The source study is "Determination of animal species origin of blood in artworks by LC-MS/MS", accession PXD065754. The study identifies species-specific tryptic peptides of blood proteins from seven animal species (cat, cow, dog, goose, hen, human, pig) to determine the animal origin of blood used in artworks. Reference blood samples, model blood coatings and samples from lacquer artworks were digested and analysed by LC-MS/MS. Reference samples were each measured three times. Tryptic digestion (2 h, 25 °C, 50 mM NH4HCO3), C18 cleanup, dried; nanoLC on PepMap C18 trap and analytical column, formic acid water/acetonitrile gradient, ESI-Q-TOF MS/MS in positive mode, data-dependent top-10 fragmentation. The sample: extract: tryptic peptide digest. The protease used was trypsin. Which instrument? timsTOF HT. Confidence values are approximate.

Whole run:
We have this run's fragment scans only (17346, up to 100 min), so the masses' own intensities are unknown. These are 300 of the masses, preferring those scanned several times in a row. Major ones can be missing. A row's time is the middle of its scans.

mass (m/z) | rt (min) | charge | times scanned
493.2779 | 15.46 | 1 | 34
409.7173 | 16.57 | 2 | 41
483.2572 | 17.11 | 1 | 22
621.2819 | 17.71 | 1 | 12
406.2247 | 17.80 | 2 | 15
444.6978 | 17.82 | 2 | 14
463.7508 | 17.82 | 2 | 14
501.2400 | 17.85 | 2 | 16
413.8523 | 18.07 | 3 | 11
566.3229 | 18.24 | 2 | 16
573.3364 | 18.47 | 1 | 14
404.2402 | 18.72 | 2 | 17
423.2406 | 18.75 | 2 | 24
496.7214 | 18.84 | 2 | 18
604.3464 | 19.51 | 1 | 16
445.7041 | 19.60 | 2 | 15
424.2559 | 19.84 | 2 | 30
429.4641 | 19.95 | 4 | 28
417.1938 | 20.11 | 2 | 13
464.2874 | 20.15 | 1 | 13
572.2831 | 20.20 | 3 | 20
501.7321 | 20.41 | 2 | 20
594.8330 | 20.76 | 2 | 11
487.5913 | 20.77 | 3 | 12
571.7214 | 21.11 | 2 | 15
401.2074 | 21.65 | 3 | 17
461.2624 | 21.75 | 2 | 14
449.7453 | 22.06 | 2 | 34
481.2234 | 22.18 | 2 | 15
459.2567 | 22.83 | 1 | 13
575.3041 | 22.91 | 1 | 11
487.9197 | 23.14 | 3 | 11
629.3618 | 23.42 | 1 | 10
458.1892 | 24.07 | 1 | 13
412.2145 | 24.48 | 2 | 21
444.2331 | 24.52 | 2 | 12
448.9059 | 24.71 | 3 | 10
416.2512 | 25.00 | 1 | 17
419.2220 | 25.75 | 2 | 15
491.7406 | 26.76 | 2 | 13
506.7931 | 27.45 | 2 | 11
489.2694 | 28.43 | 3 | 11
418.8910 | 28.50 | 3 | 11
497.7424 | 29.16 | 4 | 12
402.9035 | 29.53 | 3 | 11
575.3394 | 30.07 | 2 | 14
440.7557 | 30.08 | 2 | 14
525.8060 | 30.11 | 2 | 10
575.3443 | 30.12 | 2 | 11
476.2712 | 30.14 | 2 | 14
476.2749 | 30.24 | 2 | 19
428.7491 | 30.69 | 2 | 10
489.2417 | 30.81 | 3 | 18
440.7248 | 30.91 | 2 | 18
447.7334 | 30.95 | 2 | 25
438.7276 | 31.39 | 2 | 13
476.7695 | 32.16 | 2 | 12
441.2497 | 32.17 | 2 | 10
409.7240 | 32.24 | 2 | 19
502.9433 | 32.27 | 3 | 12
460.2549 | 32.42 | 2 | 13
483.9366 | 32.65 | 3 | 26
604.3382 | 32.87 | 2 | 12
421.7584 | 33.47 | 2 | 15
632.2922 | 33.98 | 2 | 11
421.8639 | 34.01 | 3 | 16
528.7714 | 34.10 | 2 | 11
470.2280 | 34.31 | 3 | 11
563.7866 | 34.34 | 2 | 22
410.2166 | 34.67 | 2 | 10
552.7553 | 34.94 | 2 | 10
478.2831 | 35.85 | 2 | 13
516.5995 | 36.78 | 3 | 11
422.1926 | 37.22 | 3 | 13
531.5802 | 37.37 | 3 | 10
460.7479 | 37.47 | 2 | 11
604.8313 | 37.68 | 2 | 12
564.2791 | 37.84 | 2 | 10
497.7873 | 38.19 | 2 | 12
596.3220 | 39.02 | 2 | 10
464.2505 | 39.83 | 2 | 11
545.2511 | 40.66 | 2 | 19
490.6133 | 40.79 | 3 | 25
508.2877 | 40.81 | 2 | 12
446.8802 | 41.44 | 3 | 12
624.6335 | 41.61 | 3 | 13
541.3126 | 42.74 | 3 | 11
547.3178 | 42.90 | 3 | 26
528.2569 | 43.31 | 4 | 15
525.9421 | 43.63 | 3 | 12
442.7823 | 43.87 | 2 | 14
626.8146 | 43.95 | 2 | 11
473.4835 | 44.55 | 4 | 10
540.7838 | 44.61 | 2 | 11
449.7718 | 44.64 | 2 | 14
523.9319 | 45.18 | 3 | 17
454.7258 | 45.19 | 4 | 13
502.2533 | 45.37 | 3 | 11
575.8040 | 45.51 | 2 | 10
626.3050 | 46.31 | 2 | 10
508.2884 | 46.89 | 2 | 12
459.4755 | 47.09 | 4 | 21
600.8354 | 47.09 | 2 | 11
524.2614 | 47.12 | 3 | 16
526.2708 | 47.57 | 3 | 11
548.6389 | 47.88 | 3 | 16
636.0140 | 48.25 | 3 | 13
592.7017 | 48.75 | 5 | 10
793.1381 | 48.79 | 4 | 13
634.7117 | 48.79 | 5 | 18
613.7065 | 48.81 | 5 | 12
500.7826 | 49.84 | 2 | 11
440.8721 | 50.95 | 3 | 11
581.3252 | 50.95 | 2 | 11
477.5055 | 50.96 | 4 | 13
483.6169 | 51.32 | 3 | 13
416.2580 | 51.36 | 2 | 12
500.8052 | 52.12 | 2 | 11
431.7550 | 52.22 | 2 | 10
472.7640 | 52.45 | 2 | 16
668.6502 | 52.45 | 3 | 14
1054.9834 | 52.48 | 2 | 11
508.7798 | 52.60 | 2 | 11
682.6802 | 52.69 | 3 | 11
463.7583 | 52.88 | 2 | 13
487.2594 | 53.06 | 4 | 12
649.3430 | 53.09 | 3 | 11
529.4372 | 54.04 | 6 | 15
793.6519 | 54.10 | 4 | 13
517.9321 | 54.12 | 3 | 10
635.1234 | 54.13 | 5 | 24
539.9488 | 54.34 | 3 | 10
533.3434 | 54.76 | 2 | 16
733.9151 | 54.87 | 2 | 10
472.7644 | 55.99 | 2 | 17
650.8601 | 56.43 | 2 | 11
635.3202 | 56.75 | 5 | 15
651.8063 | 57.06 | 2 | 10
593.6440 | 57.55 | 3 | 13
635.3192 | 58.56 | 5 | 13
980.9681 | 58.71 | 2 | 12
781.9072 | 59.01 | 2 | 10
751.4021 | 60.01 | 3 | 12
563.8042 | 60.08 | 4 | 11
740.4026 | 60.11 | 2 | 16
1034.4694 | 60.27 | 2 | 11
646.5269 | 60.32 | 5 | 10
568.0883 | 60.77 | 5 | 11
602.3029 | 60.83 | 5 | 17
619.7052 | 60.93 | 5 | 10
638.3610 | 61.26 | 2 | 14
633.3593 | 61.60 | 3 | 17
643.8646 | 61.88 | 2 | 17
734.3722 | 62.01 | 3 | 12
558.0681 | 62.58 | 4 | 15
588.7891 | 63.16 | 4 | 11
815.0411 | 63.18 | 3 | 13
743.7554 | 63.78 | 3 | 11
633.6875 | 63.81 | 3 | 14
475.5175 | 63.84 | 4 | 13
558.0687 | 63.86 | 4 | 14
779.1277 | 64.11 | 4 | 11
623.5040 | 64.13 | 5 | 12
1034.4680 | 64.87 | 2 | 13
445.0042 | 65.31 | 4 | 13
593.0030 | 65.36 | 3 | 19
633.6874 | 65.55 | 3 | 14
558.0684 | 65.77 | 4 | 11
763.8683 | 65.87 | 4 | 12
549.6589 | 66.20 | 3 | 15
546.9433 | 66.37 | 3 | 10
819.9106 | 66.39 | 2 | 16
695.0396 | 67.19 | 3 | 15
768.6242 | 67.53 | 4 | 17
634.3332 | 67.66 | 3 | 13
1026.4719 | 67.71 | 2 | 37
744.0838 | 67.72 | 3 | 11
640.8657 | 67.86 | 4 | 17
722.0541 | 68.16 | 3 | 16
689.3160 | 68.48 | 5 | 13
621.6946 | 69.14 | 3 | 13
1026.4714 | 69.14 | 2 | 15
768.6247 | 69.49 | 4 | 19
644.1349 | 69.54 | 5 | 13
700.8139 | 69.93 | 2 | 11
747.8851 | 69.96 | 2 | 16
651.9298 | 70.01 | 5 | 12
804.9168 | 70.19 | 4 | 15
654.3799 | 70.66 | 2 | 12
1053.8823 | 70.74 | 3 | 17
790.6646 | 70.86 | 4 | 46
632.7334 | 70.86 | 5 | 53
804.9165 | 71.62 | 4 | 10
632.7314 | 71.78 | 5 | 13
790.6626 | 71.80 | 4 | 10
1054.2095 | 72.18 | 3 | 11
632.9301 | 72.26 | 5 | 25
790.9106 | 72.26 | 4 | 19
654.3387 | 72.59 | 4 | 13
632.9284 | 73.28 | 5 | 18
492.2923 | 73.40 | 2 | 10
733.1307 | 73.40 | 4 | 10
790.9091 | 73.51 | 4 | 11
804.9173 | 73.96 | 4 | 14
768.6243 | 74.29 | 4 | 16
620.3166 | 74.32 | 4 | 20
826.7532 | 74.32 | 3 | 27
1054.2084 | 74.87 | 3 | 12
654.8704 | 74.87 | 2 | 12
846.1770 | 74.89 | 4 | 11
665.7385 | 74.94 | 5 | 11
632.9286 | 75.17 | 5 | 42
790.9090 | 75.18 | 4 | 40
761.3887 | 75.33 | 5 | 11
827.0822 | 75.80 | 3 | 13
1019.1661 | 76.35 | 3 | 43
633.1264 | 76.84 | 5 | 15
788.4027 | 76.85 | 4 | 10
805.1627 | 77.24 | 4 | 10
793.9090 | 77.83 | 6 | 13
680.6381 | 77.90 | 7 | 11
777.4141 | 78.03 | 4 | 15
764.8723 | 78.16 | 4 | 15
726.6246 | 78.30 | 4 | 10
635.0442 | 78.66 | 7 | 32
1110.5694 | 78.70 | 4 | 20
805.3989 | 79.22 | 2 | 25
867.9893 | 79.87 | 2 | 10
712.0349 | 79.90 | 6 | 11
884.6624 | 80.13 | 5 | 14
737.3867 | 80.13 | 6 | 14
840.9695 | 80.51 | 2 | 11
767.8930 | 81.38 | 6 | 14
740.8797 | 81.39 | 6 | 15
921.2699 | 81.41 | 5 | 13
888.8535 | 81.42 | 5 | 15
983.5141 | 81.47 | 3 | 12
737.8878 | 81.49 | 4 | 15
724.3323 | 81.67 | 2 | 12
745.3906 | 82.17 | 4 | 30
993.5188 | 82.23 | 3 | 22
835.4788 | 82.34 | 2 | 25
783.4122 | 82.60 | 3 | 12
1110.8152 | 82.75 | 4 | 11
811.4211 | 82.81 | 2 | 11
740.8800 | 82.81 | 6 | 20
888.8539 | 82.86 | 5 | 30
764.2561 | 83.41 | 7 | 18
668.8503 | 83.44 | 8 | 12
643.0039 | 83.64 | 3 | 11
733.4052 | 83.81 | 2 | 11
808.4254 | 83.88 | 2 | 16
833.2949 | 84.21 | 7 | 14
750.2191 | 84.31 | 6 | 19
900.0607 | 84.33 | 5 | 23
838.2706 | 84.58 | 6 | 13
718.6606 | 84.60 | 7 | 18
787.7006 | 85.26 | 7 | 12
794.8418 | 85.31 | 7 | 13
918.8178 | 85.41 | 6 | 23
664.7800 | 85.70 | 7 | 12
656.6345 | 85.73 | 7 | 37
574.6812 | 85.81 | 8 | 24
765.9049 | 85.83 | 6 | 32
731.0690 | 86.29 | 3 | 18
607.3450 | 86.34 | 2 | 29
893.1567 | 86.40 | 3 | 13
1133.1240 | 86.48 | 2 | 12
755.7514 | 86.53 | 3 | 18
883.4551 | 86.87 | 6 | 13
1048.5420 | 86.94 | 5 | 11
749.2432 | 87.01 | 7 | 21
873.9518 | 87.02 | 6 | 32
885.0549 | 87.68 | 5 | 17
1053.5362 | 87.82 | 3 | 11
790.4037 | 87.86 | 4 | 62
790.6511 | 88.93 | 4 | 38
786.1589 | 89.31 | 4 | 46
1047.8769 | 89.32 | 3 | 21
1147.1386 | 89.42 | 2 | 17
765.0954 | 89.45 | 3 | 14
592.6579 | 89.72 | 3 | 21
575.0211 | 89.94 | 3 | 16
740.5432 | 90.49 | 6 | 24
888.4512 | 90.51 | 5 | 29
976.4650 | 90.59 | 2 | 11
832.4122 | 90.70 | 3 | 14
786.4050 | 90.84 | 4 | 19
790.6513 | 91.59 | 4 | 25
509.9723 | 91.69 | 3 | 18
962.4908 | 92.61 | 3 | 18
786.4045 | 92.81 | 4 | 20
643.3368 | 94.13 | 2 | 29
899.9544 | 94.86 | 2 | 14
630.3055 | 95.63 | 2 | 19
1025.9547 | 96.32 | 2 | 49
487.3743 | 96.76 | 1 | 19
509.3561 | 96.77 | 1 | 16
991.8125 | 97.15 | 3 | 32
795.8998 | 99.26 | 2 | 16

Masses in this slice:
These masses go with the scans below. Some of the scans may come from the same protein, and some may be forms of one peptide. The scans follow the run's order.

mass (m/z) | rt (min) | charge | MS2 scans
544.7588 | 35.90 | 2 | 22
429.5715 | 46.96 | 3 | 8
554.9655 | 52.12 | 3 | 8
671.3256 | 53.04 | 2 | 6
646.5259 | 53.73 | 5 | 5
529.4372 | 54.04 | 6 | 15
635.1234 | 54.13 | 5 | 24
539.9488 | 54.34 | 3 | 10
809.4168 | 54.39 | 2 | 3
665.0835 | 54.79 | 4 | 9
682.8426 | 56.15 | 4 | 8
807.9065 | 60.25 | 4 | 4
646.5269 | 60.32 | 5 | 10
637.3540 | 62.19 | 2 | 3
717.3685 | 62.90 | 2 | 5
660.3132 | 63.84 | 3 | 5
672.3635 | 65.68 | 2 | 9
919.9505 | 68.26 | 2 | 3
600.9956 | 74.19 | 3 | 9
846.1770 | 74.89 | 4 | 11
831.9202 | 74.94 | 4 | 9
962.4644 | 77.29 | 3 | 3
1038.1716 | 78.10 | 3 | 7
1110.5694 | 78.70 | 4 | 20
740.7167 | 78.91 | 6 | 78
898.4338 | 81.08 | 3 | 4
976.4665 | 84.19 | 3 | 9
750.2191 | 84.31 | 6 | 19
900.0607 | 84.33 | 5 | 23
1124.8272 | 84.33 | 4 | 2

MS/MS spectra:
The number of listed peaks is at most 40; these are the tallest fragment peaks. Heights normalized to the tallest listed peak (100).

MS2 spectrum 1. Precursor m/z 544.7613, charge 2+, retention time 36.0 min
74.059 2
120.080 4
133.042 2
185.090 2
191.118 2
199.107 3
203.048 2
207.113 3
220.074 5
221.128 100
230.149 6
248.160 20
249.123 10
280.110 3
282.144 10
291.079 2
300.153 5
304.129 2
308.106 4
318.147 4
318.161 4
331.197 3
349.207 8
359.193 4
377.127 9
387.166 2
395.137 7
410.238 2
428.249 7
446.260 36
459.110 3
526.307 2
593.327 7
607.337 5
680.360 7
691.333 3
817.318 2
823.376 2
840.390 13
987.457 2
Possible peptides:
1) TFC(+57.02)SFPTTK [firm]
Source protein: Hemoglobin subunit alpha (HBA, P07405) (or a close relative)
Matched peaks:
- a1, 74.06
- Imm-F, 120.08
- Imm-C(cam), 133.04
- internal PT, 199.11
- a2, 221.13
- y2-H2O, 230.15
- y2, 248.16
- b2, 249.12
- internal FC(+57.02)-CO, 280.11
- internal PTT-H2O, 282.14
- internal PTT, 300.15
- internal FC(+57.02), 308.11
- y3-H2O, 331.20
- y3, 349.21
- internal FC(+57.02)S-H2O, 377.13
- internal FC(+57.02)S, 395.14
- y4-H2O, 428.25
- y4, 446.26
- y5, 593.33
- y6, 680.36
- y7, 840.39
- y8, 987.46

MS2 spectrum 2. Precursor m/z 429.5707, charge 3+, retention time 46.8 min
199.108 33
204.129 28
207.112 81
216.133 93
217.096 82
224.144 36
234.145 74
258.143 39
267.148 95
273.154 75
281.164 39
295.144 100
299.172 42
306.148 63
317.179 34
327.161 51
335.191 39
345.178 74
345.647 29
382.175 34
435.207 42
Possible peptides:
1) FFSAVSTVLTSK [fair]
Source protein: Hemoglobin subunit alpha (HBA, P07405) (or a close relative), if the peptide is right
Matched peaks:
- y2-H2O, 216.13
- y2, 234.15
- internal SAV, 258.14
- a2, 267.15
- b2, 295.14
- y3-H2O, 317.18
- y3, 335.19
- internal SAVS, 345.18
- b3, 382.18
- b4-H2O, 435.21

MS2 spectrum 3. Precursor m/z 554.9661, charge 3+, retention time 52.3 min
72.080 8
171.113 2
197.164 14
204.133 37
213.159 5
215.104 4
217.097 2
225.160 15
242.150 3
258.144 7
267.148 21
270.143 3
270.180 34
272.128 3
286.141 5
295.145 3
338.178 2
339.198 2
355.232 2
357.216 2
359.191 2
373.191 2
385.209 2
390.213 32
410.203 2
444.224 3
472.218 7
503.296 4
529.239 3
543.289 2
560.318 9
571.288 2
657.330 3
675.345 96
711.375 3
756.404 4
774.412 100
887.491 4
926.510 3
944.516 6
Possible peptides: unassigned

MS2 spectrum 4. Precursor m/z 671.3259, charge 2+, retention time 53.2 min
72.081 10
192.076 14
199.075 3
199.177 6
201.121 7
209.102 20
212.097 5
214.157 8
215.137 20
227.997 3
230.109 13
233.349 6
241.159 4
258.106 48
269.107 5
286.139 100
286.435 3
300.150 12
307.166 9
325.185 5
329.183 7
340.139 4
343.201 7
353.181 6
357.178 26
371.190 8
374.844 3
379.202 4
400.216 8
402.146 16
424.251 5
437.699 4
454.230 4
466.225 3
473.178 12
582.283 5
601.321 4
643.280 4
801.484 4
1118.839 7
Possible peptides:
1) VADALTQAVAHMD [fair]
Source protein: Hemoglobin subunit alpha (HBA, P07405) (or a close relative), if the peptide is right
Matched peaks:
- Imm-V, 72.08
- internal ADA, 258.11
- b3, 286.14
- a4, 329.18
- b4, 357.18
- internal ADAL, 371.19
- internal TQAV, 400.22
- y3, 402.15
- y4, 473.18
- y6, 643.28

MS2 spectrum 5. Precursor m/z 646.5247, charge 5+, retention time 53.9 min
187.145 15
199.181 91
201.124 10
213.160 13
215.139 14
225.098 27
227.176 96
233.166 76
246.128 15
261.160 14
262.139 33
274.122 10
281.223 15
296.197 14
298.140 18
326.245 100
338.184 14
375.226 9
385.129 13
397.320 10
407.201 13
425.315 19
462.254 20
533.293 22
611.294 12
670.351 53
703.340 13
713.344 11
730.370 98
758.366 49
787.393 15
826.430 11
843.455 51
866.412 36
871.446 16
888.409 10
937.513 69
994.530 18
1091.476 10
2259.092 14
Possible peptides:
1) FLSHC(+57.02)LLVTLAC(+57.02)HH(+57.02)PAEFTPAVHASLDK [speculative]
2) FLSHC(+57.02)LLVTLAC(+57.02)H(+57.02)HPAEFTPAVHASLDK [speculative]
3) FLSHC(+57.02)LLVTLAC(+57.02)HHPAE(+57.02)FTPAVHASLDK [speculative]
The fragments leave the site open.
Source protein: Hemoglobin subunit alpha (HBA, P07405) (or a close relative), if the peptide is right
Matched peaks under the best match:
- a2, 233.17
- b2, 261.16
- y2, 262.14
- internal PAE, 298.14
- internal LLV, 326.25
- internal LSH, 338.18
- y3, 375.23
- internal SHC(+57.02), 385.13
- y4, 462.25
- y5, 533.29
- y6, 670.35
- a6, 730.37
- b6, 758.37
- a7, 843.46
- b7, 871.45
- y9, 937.51
- y20, 2259.09

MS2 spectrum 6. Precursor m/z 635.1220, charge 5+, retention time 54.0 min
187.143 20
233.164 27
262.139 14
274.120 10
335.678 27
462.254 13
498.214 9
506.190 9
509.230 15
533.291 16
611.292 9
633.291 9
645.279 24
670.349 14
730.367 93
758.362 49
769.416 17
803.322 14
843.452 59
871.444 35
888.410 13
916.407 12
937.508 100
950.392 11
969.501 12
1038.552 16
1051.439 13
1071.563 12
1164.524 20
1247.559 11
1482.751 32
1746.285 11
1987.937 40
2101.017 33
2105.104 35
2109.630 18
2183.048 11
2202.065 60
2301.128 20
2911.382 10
Possible peptides:
1) FLSHC(+57.02)LLVTLAC(+57.02)HHPAEFTPAVHASLDK [firm]
Source protein: Hemoglobin subunit alpha (HBA, P07405) (or a close relative)
Matched peaks:
- a2, 233.16
- y2, 262.14
- internal C(+57.02)L, 274.12
- y6^2+, 335.68
- y4, 462.25
- internal LSHC(+57.02), 498.21
- internal AC(+57.02)HH, 506.19
- y5, 533.29
- b5, 645.28
- y6, 670.35
- a6, 730.37
- b6, 758.36
- y7, 769.42
- a7, 843.45
- b7, 871.44
- y9, 937.51
- y10, 1038.55
- b9, 1071.56
- y14, 1482.75
- y18, 1987.94
- y19, 2101.02
- y20, 2202.07
- y21, 2301.13

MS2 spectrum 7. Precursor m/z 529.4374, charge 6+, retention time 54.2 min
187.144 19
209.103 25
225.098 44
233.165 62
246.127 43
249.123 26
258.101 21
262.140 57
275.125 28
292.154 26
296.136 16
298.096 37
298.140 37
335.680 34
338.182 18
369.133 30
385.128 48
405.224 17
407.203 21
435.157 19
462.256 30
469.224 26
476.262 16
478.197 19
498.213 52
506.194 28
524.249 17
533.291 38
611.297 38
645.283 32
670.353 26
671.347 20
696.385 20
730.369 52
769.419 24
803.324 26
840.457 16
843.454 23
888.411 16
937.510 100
The same neutral mass as scan 6, at another charge and at about the same time. The peaks in common include scan 6's b5, y2, y4, y5, y6, y6^2+, y7 and y9.
Possible peptides:
1) FLSHC(+57.02)LLVTLAC(+57.02)HHPAEFTPAVHASLDK [good]
Source protein: Hemoglobin subunit alpha (HBA, P07405) (or a close relative)
Matched peaks:
- a2, 233.17
- y2, 262.14
- internal HAS, 296.14
- internal PAE, 298.14
- y6^2+, 335.68
- internal LSH, 338.18
- internal AC(+57.02)H, 369.13
- internal SHC(+57.02), 385.13
- internal PAVH, 405.22
- internal C(+57.02)HH, 435.16
- y4, 462.26
- internal PAVHA, 476.26
- internal LSHC(+57.02), 498.21
- internal AC(+57.02)HH, 506.19
- y5, 533.29
- b5, 645.28
- y6, 670.35
- y7, 769.42
- y8, 840.46
- y9, 937.51

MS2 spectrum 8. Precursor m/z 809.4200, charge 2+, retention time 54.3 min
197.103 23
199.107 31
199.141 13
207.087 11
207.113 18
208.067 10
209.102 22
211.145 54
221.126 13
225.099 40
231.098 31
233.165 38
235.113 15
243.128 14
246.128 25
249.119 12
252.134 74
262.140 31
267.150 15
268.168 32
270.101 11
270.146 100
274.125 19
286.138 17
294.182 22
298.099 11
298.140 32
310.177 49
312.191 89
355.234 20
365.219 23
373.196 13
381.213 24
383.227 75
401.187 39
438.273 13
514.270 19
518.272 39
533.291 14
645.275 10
Possible peptides:
1) LPTAMSALSDLHAYK [firm]
Source protein: Hemoglobin subunit alpha (HBA, P07405) (or a close relative)
Matched peaks:
- b2, 211.15
- internal PTA-H2O, 252.13
- internal PTA, 270.15
- b3-H2O, 294.18
- y2, 310.18
- b3, 312.19
- a4, 355.23
- b4-H2O, 365.22
- y3, 381.21
- b4, 383.23
- internal PTAM, 401.19
- b5, 514.27
- y4, 518.27

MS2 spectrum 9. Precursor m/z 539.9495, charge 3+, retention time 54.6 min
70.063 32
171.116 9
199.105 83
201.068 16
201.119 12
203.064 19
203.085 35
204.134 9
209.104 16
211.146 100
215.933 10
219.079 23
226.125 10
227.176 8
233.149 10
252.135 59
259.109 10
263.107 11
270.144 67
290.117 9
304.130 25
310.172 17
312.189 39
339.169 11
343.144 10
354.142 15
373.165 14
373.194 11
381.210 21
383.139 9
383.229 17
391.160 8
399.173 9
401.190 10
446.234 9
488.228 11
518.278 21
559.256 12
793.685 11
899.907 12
Possible peptides:
1) LPTAMSALSDLHAYK [tentative]
Source protein: Hemoglobin subunit alpha (HBA, P07405) (or a close relative), if the peptide is right
Matched peaks:
- Imm-P, 70.06
- b2, 211.15
- internal PTA-H2O, 252.14
- internal PTA, 270.14
- internal AMS, 290.12
- internal TAM, 304.13
- y2, 310.17
- b3, 312.19
- y3, 381.21
- b4, 383.23
- internal TAMS, 391.16
- y4, 518.28
- internal PTAMSA, 559.26

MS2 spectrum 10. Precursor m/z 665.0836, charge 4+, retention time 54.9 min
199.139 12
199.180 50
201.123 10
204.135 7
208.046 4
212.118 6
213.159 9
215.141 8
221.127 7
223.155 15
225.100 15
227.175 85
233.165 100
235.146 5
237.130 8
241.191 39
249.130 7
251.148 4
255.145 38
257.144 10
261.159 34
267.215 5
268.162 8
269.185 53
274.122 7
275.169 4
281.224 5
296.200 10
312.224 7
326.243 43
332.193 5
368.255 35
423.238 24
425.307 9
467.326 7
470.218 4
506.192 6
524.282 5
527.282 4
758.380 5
Possible peptides: no reliable match

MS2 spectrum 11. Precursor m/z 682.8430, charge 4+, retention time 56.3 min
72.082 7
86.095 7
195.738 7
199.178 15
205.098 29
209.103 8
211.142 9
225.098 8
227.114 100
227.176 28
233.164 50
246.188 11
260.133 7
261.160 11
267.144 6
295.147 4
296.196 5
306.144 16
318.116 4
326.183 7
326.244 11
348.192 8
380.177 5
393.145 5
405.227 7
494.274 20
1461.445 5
Relative to scan 6, this peptide measures about 443.23 Da lighter. Moved by the same mass: that scan's y6 to 227.11 (y2 here), y7 to 326.18 (y3 here), y9 to 494.27 (y5 here).
Possible peptides:
1) FLSHC(+57.02)LLVTLAC(+57.02)HHPAEFTPAVHA [tentative]
Source protein: Hemoglobin subunit alpha (HBA, P07405) (or a close relative), if the peptide is right
Matched peaks:
- Imm-V, 72.08
- Imm-L/I, 86.10
- y2-H2O, 209.10
- internal SH, 225.10
- y2, 227.11
- internal LL, 227.18
- a2, 233.16
- b2, 261.16
- y3, 326.18
- internal LLV, 326.24
- b3, 348.19
- internal PAVH, 405.23
- y5, 494.27

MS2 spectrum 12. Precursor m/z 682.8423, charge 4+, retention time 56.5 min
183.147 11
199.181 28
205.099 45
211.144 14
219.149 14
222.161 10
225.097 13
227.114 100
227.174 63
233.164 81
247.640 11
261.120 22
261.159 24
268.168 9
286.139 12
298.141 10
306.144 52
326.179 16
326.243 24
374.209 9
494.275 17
Against scan 6, this peptide measures about 443.23 Da lighter. Moved by the same mass: scan 6's y6 to 227.11 (y2 here), y7 to 326.18 (y3 here), y9 to 494.28 (y5 here).
Possible peptides:
1) FLSHC(+57.02)LLVTLAC(+57.02)HHPAEFTPAVHA [tentative]
Source protein: Hemoglobin subunit alpha (HBA, P07405) (or a close relative), if the peptide is right
Matched peaks:
- internal LL-CO, 199.18
- internal SH, 225.10
- y2, 227.11
- internal LL, 227.17
- a2, 233.16
- y5^2+, 247.64
- b2, 261.16
- internal PAV, 268.17
- internal PAE, 298.14
- y3, 326.18
- internal LLV, 326.24
- y5, 494.28

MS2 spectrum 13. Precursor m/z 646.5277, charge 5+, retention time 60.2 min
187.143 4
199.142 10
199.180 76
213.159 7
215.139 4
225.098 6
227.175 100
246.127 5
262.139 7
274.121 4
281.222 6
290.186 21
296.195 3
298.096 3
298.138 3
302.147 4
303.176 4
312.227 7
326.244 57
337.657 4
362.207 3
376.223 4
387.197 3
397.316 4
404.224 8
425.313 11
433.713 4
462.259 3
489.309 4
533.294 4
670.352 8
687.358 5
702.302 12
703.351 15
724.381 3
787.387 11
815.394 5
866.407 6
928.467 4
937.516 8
Possible peptides:
1) (+57.02)-FLSHC(+57.02)LLVTLAC(+57.02)HHPAEFTPAVHASLDK [speculative]
2) FLSH(+57.02)C(+57.02)LLVTLAC(+57.02)HHPAEFTPAVHASLDK [speculative]
The fragments leave the site open.
Source protein: Hemoglobin subunit alpha (HBA, P07405) (or a close relative), if the peptide is right
Matched peaks under the best match:
- y2, 262.14
- a2, 290.19
- b3-H2O, 387.20
- y4, 462.26
- y5, 533.29
- y6, 670.35
- b5, 702.30
- b6, 815.39
- b7, 928.47
- y9, 937.52

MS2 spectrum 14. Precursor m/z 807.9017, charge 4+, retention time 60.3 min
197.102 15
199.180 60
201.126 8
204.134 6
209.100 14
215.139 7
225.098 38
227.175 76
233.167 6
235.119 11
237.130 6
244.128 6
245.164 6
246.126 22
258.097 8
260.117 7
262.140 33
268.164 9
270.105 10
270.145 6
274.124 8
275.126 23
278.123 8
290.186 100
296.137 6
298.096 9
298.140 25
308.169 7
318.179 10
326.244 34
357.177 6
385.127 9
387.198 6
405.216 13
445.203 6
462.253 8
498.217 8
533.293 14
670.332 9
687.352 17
Possible peptides: none found

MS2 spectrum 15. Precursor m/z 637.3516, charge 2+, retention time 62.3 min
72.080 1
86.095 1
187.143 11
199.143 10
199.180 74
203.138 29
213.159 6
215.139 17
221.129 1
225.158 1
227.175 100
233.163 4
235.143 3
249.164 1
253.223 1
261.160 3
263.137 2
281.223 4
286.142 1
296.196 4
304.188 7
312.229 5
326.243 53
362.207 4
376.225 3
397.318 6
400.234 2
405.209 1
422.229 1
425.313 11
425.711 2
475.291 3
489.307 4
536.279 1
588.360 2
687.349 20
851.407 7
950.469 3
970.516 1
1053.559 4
Possible peptides:
1) FLSHC(+57.02)LLVTLA [tentative]
Source protein: Hemoglobin subunit alpha (HBA, P07405) (or a close relative), if the peptide is right
Matched peaks:
- Imm-V, 72.08
- Imm-L/I, 86.10
- y2, 203.14
- a2, 233.16
- b2, 261.16
- y3, 304.19
- b9^2+, 536.28
- b8, 970.52
- b9-H2O, 1053.56

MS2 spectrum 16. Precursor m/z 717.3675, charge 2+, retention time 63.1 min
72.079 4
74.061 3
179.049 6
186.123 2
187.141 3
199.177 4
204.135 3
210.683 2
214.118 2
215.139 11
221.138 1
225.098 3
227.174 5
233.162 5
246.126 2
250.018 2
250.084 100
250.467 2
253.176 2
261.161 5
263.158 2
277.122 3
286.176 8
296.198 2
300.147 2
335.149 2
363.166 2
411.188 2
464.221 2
Relative to scan 6, the neutral mass is about 1737.85 Da lighter. Moved by the same mass: that scan's y18 to 250.08 (y2 here), y19 to 363.17 (y3 here), y20 to 464.22 (y4 here).
Possible peptides:
1) FLSHC(+57.02)LLVTLAC(+57.02) [tentative]
Source protein: Hemoglobin subunit alpha (HBA, P07405) (or a close relative), if the peptide is right
Matched peaks:
- Imm-V, 72.08
- Imm-T, 74.06
- y1, 179.05
- internal TL, 215.14
- internal SH, 225.10
- internal LL, 227.17
- a2, 233.16
- y2, 250.08
- b2, 261.16
- internal TLA, 286.18
- y3, 363.17
- y4, 464.22

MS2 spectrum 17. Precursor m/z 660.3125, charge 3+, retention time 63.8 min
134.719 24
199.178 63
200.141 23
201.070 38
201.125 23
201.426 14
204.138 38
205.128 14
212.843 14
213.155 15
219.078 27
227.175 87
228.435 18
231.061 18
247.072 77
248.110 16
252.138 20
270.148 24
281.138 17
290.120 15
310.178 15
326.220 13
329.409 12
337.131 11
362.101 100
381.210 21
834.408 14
Possible peptides:
1) MDDLPTAMSALSDLHAYK [tentative]
Source protein: Hemoglobin subunit alpha (HBA, P07405) (or a close relative), if the peptide is right
Matched peaks:
- a2, 219.08
- b2, 247.07
- y2, 310.18
- b3, 362.10
- y3, 381.21

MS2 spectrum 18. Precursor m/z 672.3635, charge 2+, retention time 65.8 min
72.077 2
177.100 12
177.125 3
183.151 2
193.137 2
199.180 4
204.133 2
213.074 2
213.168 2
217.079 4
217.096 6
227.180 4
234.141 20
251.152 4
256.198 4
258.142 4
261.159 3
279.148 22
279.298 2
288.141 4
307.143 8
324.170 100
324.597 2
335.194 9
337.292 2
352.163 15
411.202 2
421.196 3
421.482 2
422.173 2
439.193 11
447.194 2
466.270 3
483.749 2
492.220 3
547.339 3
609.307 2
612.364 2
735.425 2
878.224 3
Possible peptides:
1) (+57.02)-FFSAVSTVLTSK [fair]
Source protein: Hemoglobin subunit alpha (HBA, P07405) (or a close relative), if the peptide is right
Matched peaks:
- a1, 177.10
- y2, 234.14
- internal SAV, 258.14
- a2, 324.17
- y3, 335.19
- b2, 352.16
- a3, 411.20
- b3, 439.19
- b4-H2O, 492.22
- y5, 547.34
- b5, 609.31
- y7, 735.43

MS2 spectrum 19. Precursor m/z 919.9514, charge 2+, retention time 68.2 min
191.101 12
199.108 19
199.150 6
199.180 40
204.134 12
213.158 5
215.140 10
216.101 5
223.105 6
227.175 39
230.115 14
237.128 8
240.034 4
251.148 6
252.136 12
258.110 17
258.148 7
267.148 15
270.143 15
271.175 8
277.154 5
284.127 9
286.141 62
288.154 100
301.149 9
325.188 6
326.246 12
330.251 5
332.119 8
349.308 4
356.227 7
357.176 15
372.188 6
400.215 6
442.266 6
Possible peptides:
1) VADALTQAVAHMDDLPTA [tentative]
Source protein: Hemoglobin subunit alpha (HBA, P07405) (or a close relative), if the peptide is right
Matched peaks:
- y2, 191.10
- internal PT, 199.11
- internal LT, 215.14
- internal TQ, 230.12
- internal ADA, 258.11
- a3, 258.15
- y3-H2O, 270.14
- b3, 286.14
- y3, 288.15
- internal TQA, 301.15
- b4, 357.18

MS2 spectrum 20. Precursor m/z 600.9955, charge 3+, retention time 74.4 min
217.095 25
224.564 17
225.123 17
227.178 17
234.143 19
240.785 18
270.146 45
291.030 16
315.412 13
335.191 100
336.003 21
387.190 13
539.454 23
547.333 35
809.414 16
Possible peptides:
1) ASLDKFFSAVSTVLTSK [fair]
Source protein: Hemoglobin subunit alpha (HBA, P07405) (or a close relative), if the peptide is right
Matched peaks:
- y2, 234.14
- y3, 335.19
- b4, 387.19
- b7, 809.41

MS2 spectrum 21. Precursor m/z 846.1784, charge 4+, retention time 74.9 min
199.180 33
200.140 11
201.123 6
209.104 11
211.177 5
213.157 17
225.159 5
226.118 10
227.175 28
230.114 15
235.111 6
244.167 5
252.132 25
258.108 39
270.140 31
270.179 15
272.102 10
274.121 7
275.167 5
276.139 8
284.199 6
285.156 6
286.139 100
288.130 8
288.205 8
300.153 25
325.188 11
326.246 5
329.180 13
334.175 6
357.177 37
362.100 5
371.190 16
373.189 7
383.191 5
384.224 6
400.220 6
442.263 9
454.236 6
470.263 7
Possible peptides: not identified

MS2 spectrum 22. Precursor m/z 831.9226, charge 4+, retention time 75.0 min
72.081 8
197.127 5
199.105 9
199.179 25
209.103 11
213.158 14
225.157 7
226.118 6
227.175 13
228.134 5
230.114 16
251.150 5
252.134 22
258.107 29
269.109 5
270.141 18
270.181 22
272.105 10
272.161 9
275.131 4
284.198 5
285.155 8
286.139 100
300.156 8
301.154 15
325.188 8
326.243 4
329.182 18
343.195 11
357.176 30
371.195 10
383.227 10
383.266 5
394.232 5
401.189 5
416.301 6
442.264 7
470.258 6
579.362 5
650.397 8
Possible peptides:
1) VADALTQAVAHMDDLPTAMSALSDLHAYKLR [tentative]
Source protein: Hemoglobin subunit alpha (HBA, P07405) (or a close relative), if the peptide is right
Matched peaks:
- Imm-V, 72.08
- internal ADA, 258.11
- internal SAL, 272.16
- b3, 286.14
- internal DAL, 300.16
- internal LTQ-H2O, 325.19
- a4, 329.18
- internal LTQ, 343.20
- b4, 357.18
- internal ADAL, 371.20
- internal LPTA, 383.23
- y6^2+, 394.23
- y3, 416.30
- y7-NH3^2+, 442.26
- b5, 470.26
- y4, 579.36
- y5, 650.40

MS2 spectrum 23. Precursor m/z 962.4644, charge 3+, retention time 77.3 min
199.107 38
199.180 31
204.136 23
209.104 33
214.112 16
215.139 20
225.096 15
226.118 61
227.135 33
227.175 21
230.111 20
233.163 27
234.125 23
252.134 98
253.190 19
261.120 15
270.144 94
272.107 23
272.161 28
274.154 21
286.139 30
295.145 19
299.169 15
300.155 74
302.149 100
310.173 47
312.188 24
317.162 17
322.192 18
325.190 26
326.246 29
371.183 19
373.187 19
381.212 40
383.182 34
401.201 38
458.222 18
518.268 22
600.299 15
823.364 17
Compared with scan 8, this peptide measures about 1267.55 Da heavier. The peaks in common include scan 8's y2, y3 and y4.
Possible peptides:
1) DALTQAVAHMDDLPTAMSALSDLHAYK [tentative]
Source protein: Hemoglobin subunit alpha (HBA, P07405) (or a close relative), if the peptide is right
Matched peaks:
- internal PTA-H2O, 252.13
- internal PTA, 270.14
- a3, 272.16
- internal QAV, 299.17
- b3, 300.16
- y2, 310.17
- internal LPT, 312.19
- y3, 381.21
- b4, 401.20
- y4, 518.27
- b6, 600.30

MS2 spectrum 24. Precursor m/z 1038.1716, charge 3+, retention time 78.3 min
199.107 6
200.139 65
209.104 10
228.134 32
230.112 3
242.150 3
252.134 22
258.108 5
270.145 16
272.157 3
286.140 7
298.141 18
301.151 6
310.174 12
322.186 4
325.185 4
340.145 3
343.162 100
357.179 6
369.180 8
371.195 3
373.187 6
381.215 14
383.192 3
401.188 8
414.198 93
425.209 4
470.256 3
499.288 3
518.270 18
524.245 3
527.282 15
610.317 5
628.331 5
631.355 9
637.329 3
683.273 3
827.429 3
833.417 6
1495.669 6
Possible peptides:
1) (+57.02)-VADALTQAVAHMDDLPTAMSALSDLHAYK [tentative]
Source protein: Hemoglobin subunit alpha (HBA, P07405) (or a close relative), if the peptide is right
Matched peaks:
- internal PT, 199.11
- a2, 200.14
- internal AH, 209.10
- b2, 228.13
- internal TQ, 230.11
- internal AVA, 242.15
- internal PTA-H2O, 252.13
- internal ADA, 258.11
- internal PTA, 270.15
- internal TQA, 301.15
- y2, 310.17
- internal LHA, 322.19
- internal AHM, 340.15
- b3, 343.16
- internal ADAL, 371.20
- y3, 381.22
- internal PTAM, 401.19
- b4, 414.20
- a5, 499.29
- y4, 518.27
- b5, 527.28
- b6-H2O, 610.32
- b6, 628.33
- y5, 631.36
- b8, 827.43
- y7, 833.42
- b14, 1495.67

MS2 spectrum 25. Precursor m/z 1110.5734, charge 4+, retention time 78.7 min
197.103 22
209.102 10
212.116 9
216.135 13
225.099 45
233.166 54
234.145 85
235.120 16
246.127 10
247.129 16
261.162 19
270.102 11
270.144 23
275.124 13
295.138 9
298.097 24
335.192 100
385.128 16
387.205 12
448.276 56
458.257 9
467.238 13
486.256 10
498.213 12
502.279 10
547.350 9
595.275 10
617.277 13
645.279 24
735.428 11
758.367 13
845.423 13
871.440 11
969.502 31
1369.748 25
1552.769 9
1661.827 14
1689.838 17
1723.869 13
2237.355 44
Compared with scan 6, the neutral mass is about 1267.69 Da heavier. Recurring here: scan 6's b5, b6 and b7. Moved by the same mass, divided by the ion's charge: scan 6's y6^2+ to 969.50 (y18^2+ here).
Possible peptides:
1) FLSHC(+57.02)LLVTLAC(+57.02)HHPAEFTPAVHASLDKFFSAVSTVLTSK [good]
Source protein: Hemoglobin subunit alpha (HBA, P07405) (or a close relative)
Matched peaks:
- internal SH-CO, 197.10
- internal HA, 209.10
- y2-H2O, 216.14
- internal SH, 225.10
- a2, 233.17
- y2, 234.15
- internal HP, 235.12
- internal HH-CO, 247.13
- b2, 261.16
- internal HC(+57.02)-CO, 270.10
- internal TPA, 270.14
- internal HH, 275.12
- internal HC(+57.02), 298.10
- y3, 335.19
- internal SHC(+57.02), 385.13
- internal C(+57.02)LL, 387.21
- y4, 448.28
- b4-H2O, 467.24
- internal LSHC(+57.02), 498.21
- y5, 547.35
- b5, 645.28
- y7, 735.43
- b6, 758.37
- b14^2+, 845.42
- b7, 871.44
- y18^2+, 969.50
- b13, 1552.77
- b14, 1689.84

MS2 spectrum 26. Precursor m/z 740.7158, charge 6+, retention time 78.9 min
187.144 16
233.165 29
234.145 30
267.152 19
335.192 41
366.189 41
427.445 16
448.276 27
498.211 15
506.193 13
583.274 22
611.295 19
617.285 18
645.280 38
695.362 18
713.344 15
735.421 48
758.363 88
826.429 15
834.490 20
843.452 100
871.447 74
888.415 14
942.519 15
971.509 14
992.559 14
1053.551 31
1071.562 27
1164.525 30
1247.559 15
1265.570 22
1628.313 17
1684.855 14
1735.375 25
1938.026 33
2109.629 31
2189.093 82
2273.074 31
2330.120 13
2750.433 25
The same neutral mass as scan 25, in a different charge state and at about the same time. The peaks in common include that scan's b5, b6, b7, y2, y3, y4 and y7.
Possible peptides:
1) FLSHC(+57.02)LLVTLAC(+57.02)HHPAEFTPAVHASLDKFFSAVSTVLTSK [good]
Source protein: Hemoglobin subunit alpha (HBA, P07405) (or a close relative)
Matched peaks:
- a2, 233.17
- y2, 234.15
- y3, 335.19
- y4, 448.28
- internal LSHC(+57.02), 498.21
- internal AC(+57.02)HH, 506.19
- a5, 617.29
- b5, 645.28
- y7, 735.42
- b6, 758.36
- y8, 834.49
- a7, 843.45
- b7, 871.45
- y10, 992.56
- b9-H2O, 1053.55
- b9, 1071.56
- y30^2+, 1628.31
- y31^2+, 1684.86
- y32^2+, 1735.38
- y18, 1938.03
- y26, 2750.43

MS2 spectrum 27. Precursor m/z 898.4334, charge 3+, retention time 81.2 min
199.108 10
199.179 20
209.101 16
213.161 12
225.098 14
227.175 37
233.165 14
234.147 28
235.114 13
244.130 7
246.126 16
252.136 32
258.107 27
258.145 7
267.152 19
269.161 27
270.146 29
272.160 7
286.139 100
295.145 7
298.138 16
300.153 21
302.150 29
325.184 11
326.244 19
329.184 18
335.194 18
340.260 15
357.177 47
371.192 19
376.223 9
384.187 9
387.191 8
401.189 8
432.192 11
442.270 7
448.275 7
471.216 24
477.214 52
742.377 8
Possible peptides:
1) VADALTQAVAHMDDLPTAMSALSDLH [tentative]
Source protein: Hemoglobin subunit alpha (HBA, P07405) (or a close relative), if the peptide is right
Matched peaks:
- internal PTA-H2O, 252.14
- internal ADA, 258.11
- a3, 258.15
- y2, 269.16
- internal PTA, 270.15
- internal SAL, 272.16
- b3, 286.14
- internal DAL, 300.15
- a4, 329.18
- b4, 357.18
- internal ADAL, 371.19
- y3, 384.19
- y4, 471.22
- y7, 742.38

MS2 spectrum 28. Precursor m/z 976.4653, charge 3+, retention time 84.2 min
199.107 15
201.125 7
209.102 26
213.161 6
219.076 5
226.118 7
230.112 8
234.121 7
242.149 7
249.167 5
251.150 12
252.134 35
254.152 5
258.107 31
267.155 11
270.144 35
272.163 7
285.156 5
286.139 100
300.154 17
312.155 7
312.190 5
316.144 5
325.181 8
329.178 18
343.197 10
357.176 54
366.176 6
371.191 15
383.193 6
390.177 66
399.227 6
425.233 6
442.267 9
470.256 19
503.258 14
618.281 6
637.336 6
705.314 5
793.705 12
Possible peptides:
1) VADALTQAVAHMDDLPTAMSALSDLHAY [good]
Source protein: Hemoglobin subunit alpha (HBA, P07405) (or a close relative)
Matched peaks:
- internal PT, 199.11
- internal AH, 209.10
- internal TQ, 230.11
- internal AVA, 242.15
- internal LH, 251.15
- y4^2+, 252.13
- internal ADA, 258.11
- internal PTA, 270.14
- b3, 286.14
- internal DAL, 300.15
- internal LPT, 312.19
- a4, 329.18
- internal LTQ, 343.20
- b4, 357.18
- internal DLH, 366.18
- internal ADAL, 371.19
- y3, 390.18
- a5, 442.27
- b5, 470.26
- y4, 503.26
- y5, 618.28
- y6, 705.31

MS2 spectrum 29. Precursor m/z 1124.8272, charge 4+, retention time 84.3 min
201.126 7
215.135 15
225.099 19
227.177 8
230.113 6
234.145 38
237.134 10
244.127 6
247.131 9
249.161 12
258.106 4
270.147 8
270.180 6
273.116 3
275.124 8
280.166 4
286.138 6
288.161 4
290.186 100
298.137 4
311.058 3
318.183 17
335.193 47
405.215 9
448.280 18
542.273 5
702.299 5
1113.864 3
Possible peptides:
1) (+57.02)-FLSHC(+57.02)LLVTLAC(+57.02)HHPAEFTPAVHASLDKFFSAVSTVLTSK [tentative]
Source protein: Hemoglobin subunit alpha (HBA, P07405) (or a close relative), if the peptide is right
Matched peaks:
- internal LS, 201.13
- internal SH, 225.10
- internal LL, 227.18
- y2, 234.15
- internal VH, 237.13
- internal HH-CO, 247.13
- internal TPA, 270.15
- internal HH, 275.12
- a2, 290.19
- b2, 318.18
- y3, 335.19
- b3, 405.22
- y4, 448.28
- b4, 542.27
- b5, 702.30

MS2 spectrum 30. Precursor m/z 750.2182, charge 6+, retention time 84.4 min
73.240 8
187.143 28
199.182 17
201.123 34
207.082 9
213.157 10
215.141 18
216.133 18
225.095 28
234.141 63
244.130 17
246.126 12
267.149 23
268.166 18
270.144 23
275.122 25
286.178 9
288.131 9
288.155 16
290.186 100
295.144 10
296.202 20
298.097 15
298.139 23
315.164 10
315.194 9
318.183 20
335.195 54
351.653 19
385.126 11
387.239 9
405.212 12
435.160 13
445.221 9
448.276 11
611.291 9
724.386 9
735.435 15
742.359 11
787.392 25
Possible peptides:
1) (+57.02)-FLSHC(+57.02)LLVTLAC(+57.02)HHPAEFTPAVHASLDKFFSAVSTVLTSK [speculative]
Source protein: Hemoglobin subunit alpha (HBA, P07405) (or a close relative), if the peptide is right
Matched peaks:
- y2-H2O, 216.13
- y2, 234.14
- internal PAV, 268.17
- internal TPA, 270.14
- internal TLA, 286.18
- internal VST, 288.16
- a2, 290.19
- internal PAE, 298.14
- b2, 318.18
- y3, 335.20
- b5^2+, 351.65
- internal SHC(+57.02), 385.13
- b3, 405.21
- y4, 448.28
- y7, 735.44

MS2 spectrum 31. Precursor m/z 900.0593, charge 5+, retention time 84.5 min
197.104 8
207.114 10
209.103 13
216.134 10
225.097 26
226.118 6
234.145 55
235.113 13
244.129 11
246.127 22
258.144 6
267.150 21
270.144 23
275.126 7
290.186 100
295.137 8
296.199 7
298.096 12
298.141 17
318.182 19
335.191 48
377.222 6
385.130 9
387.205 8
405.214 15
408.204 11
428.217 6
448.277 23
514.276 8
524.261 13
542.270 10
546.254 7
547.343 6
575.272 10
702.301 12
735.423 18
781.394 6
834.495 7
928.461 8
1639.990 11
Possible peptides:
1) (+57.02)-FLSHC(+57.02)LLVTLAC(+57.02)HHPAEFTPAVHASLDKFFSAVSTVLTSK [tentative]
Source protein: Hemoglobin subunit alpha (HBA, P07405) (or a close relative), if the peptide is right
Matched peaks:
- internal SH-CO, 197.10
- internal HA, 209.10
- y2-H2O, 216.13
- internal SH, 225.10
- y2, 234.15
- internal DK, 244.13
- internal SAV, 258.14
- internal TPA, 270.14
- internal HH, 275.13
- a2, 290.19
- internal HC(+57.02), 298.10
- internal PAE, 298.14
- b2, 318.18
- y3, 335.19
- a3, 377.22
- internal SHC(+57.02), 385.13
- b3-H2O, 387.21
- b3, 405.21
- b6^2+, 408.20
- y4, 448.28
- b8^2+, 514.28
- b4-H2O, 524.26
- b4, 542.27
- internal PAEFT, 546.25
- y5, 547.34
- b5, 702.30
- y7, 735.42
- y8, 834.50
- b7, 928.46

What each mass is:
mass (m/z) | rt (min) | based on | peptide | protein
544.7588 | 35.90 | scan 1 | TFC(+57.02)SFPTTK | HBA (or a close relative)
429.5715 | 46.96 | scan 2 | FFSAVSTVLTSK (uncertain) | HBA (or a close relative), if the peptide is right
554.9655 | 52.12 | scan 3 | not assigned | -
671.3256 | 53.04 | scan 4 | VADALTQAVAHMD (uncertain) | HBA (or a close relative), if the peptide is right
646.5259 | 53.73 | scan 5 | FLSHC(+57.02)LLVTLAC(+57.02)HH(+57.02)PAEFTPAVHASLDK (only a guess) | HBA (or a close relative), if the peptide is right
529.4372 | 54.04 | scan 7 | FLSHC(+57.02)LLVTLAC(+57.02)HHPAEFTPAVHASLDK | HBA (or a close relative)
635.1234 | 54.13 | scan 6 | FLSHC(+57.02)LLVTLAC(+57.02)HHPAEFTPAVHASLDK | HBA (or a close relative)
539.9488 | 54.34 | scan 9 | LPTAMSALSDLHAYK (only a guess) | HBA (or a close relative), if the peptide is right
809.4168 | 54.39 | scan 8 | LPTAMSALSDLHAYK | HBA (or a close relative)
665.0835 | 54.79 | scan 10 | not assigned | -
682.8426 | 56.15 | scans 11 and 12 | FLSHC(+57.02)LLVTLAC(+57.02)HHPAEFTPAVHA (uncertain) | HBA (or a close relative), if the peptide is right
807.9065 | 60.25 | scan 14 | not assigned | -
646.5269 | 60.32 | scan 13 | (+57.02)-FLSHC(+57.02)LLVTLAC(+57.02)HHPAEFTPAVHASLDK (only a guess) | HBA (or a close relative), if the peptide is right
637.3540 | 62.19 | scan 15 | FLSHC(+57.02)LLVTLA (only a guess) | HBA (or a close relative), if the peptide is right
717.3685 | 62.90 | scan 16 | FLSHC(+57.02)LLVTLAC(+57.02) (uncertain) | HBA (or a close relative), if the peptide is right
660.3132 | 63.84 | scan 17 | MDDLPTAMSALSDLHAYK (only a guess) | HBA (or a close relative), if the peptide is right
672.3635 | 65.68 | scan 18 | (+57.02)-FFSAVSTVLTSK (uncertain) | HBA (or a close relative), if the peptide is right
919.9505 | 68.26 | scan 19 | VADALTQAVAHMDDLPTA (uncertain) | HBA (or a close relative), if the peptide is right
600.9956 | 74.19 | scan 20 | ASLDKFFSAVSTVLTSK (uncertain) | HBA (or a close relative), if the peptide is right
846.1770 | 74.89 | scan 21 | not assigned | -
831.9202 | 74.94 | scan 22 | VADALTQAVAHMDDLPTAMSALSDLHAYKLR (uncertain) | HBA (or a close relative), if the peptide is right
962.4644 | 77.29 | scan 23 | DALTQAVAHMDDLPTAMSALSDLHAYK (uncertain) | HBA (or a close relative), if the peptide is right
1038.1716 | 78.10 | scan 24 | (+57.02)-VADALTQAVAHMDDLPTAMSALSDLHAYK (only a guess) | HBA (or a close relative), if the peptide is right
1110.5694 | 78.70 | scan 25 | FLSHC(+57.02)LLVTLAC(+57.02)HHPAEFTPAVHASLDKFFSAVSTVLTSK | HBA (or a close relative)
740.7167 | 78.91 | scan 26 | FLSHC(+57.02)LLVTLAC(+57.02)HHPAEFTPAVHASLDKFFSAVSTVLTSK | HBA (or a close relative)
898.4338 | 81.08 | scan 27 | VADALTQAVAHMDDLPTAMSALSDLH (uncertain) | HBA (or a close relative), if the peptide is right
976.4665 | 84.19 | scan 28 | VADALTQAVAHMDDLPTAMSALSDLHAY | HBA (or a close relative)
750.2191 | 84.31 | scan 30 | (+57.02)-FLSHC(+57.02)LLVTLAC(+57.02)HHPAEFTPAVHASLDKFFSAVSTVLTSK (only a guess) | HBA (or a close relative), if the peptide is right
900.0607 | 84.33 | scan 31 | (+57.02)-FLSHC(+57.02)LLVTLAC(+57.02)HHPAEFTPAVHASLDKFFSAVSTVLTSK (only a guess) | HBA (or a close relative), if the peptide is right
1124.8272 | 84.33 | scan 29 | (+57.02)-FLSHC(+57.02)LLVTLAC(+57.02)HHPAEFTPAVHASLDKFFSAVSTVLTSK (only a guess) | HBA (or a close relative), if the peptide is right

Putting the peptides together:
- Scans 1, 6, 7, 8, 25, 26 and 28: 5 peptides of Hemoglobin subunit alpha (HBA, P07405). These scans cover residues 32-40, 62-90 and 100-139 of its 141 residues. Scans 2, 4, 5, 9, 11, 12, 13, 15, 16, 17, 18, 19, 20, 22, 23, 24, 27, 29, 30 and 31 may belong here too.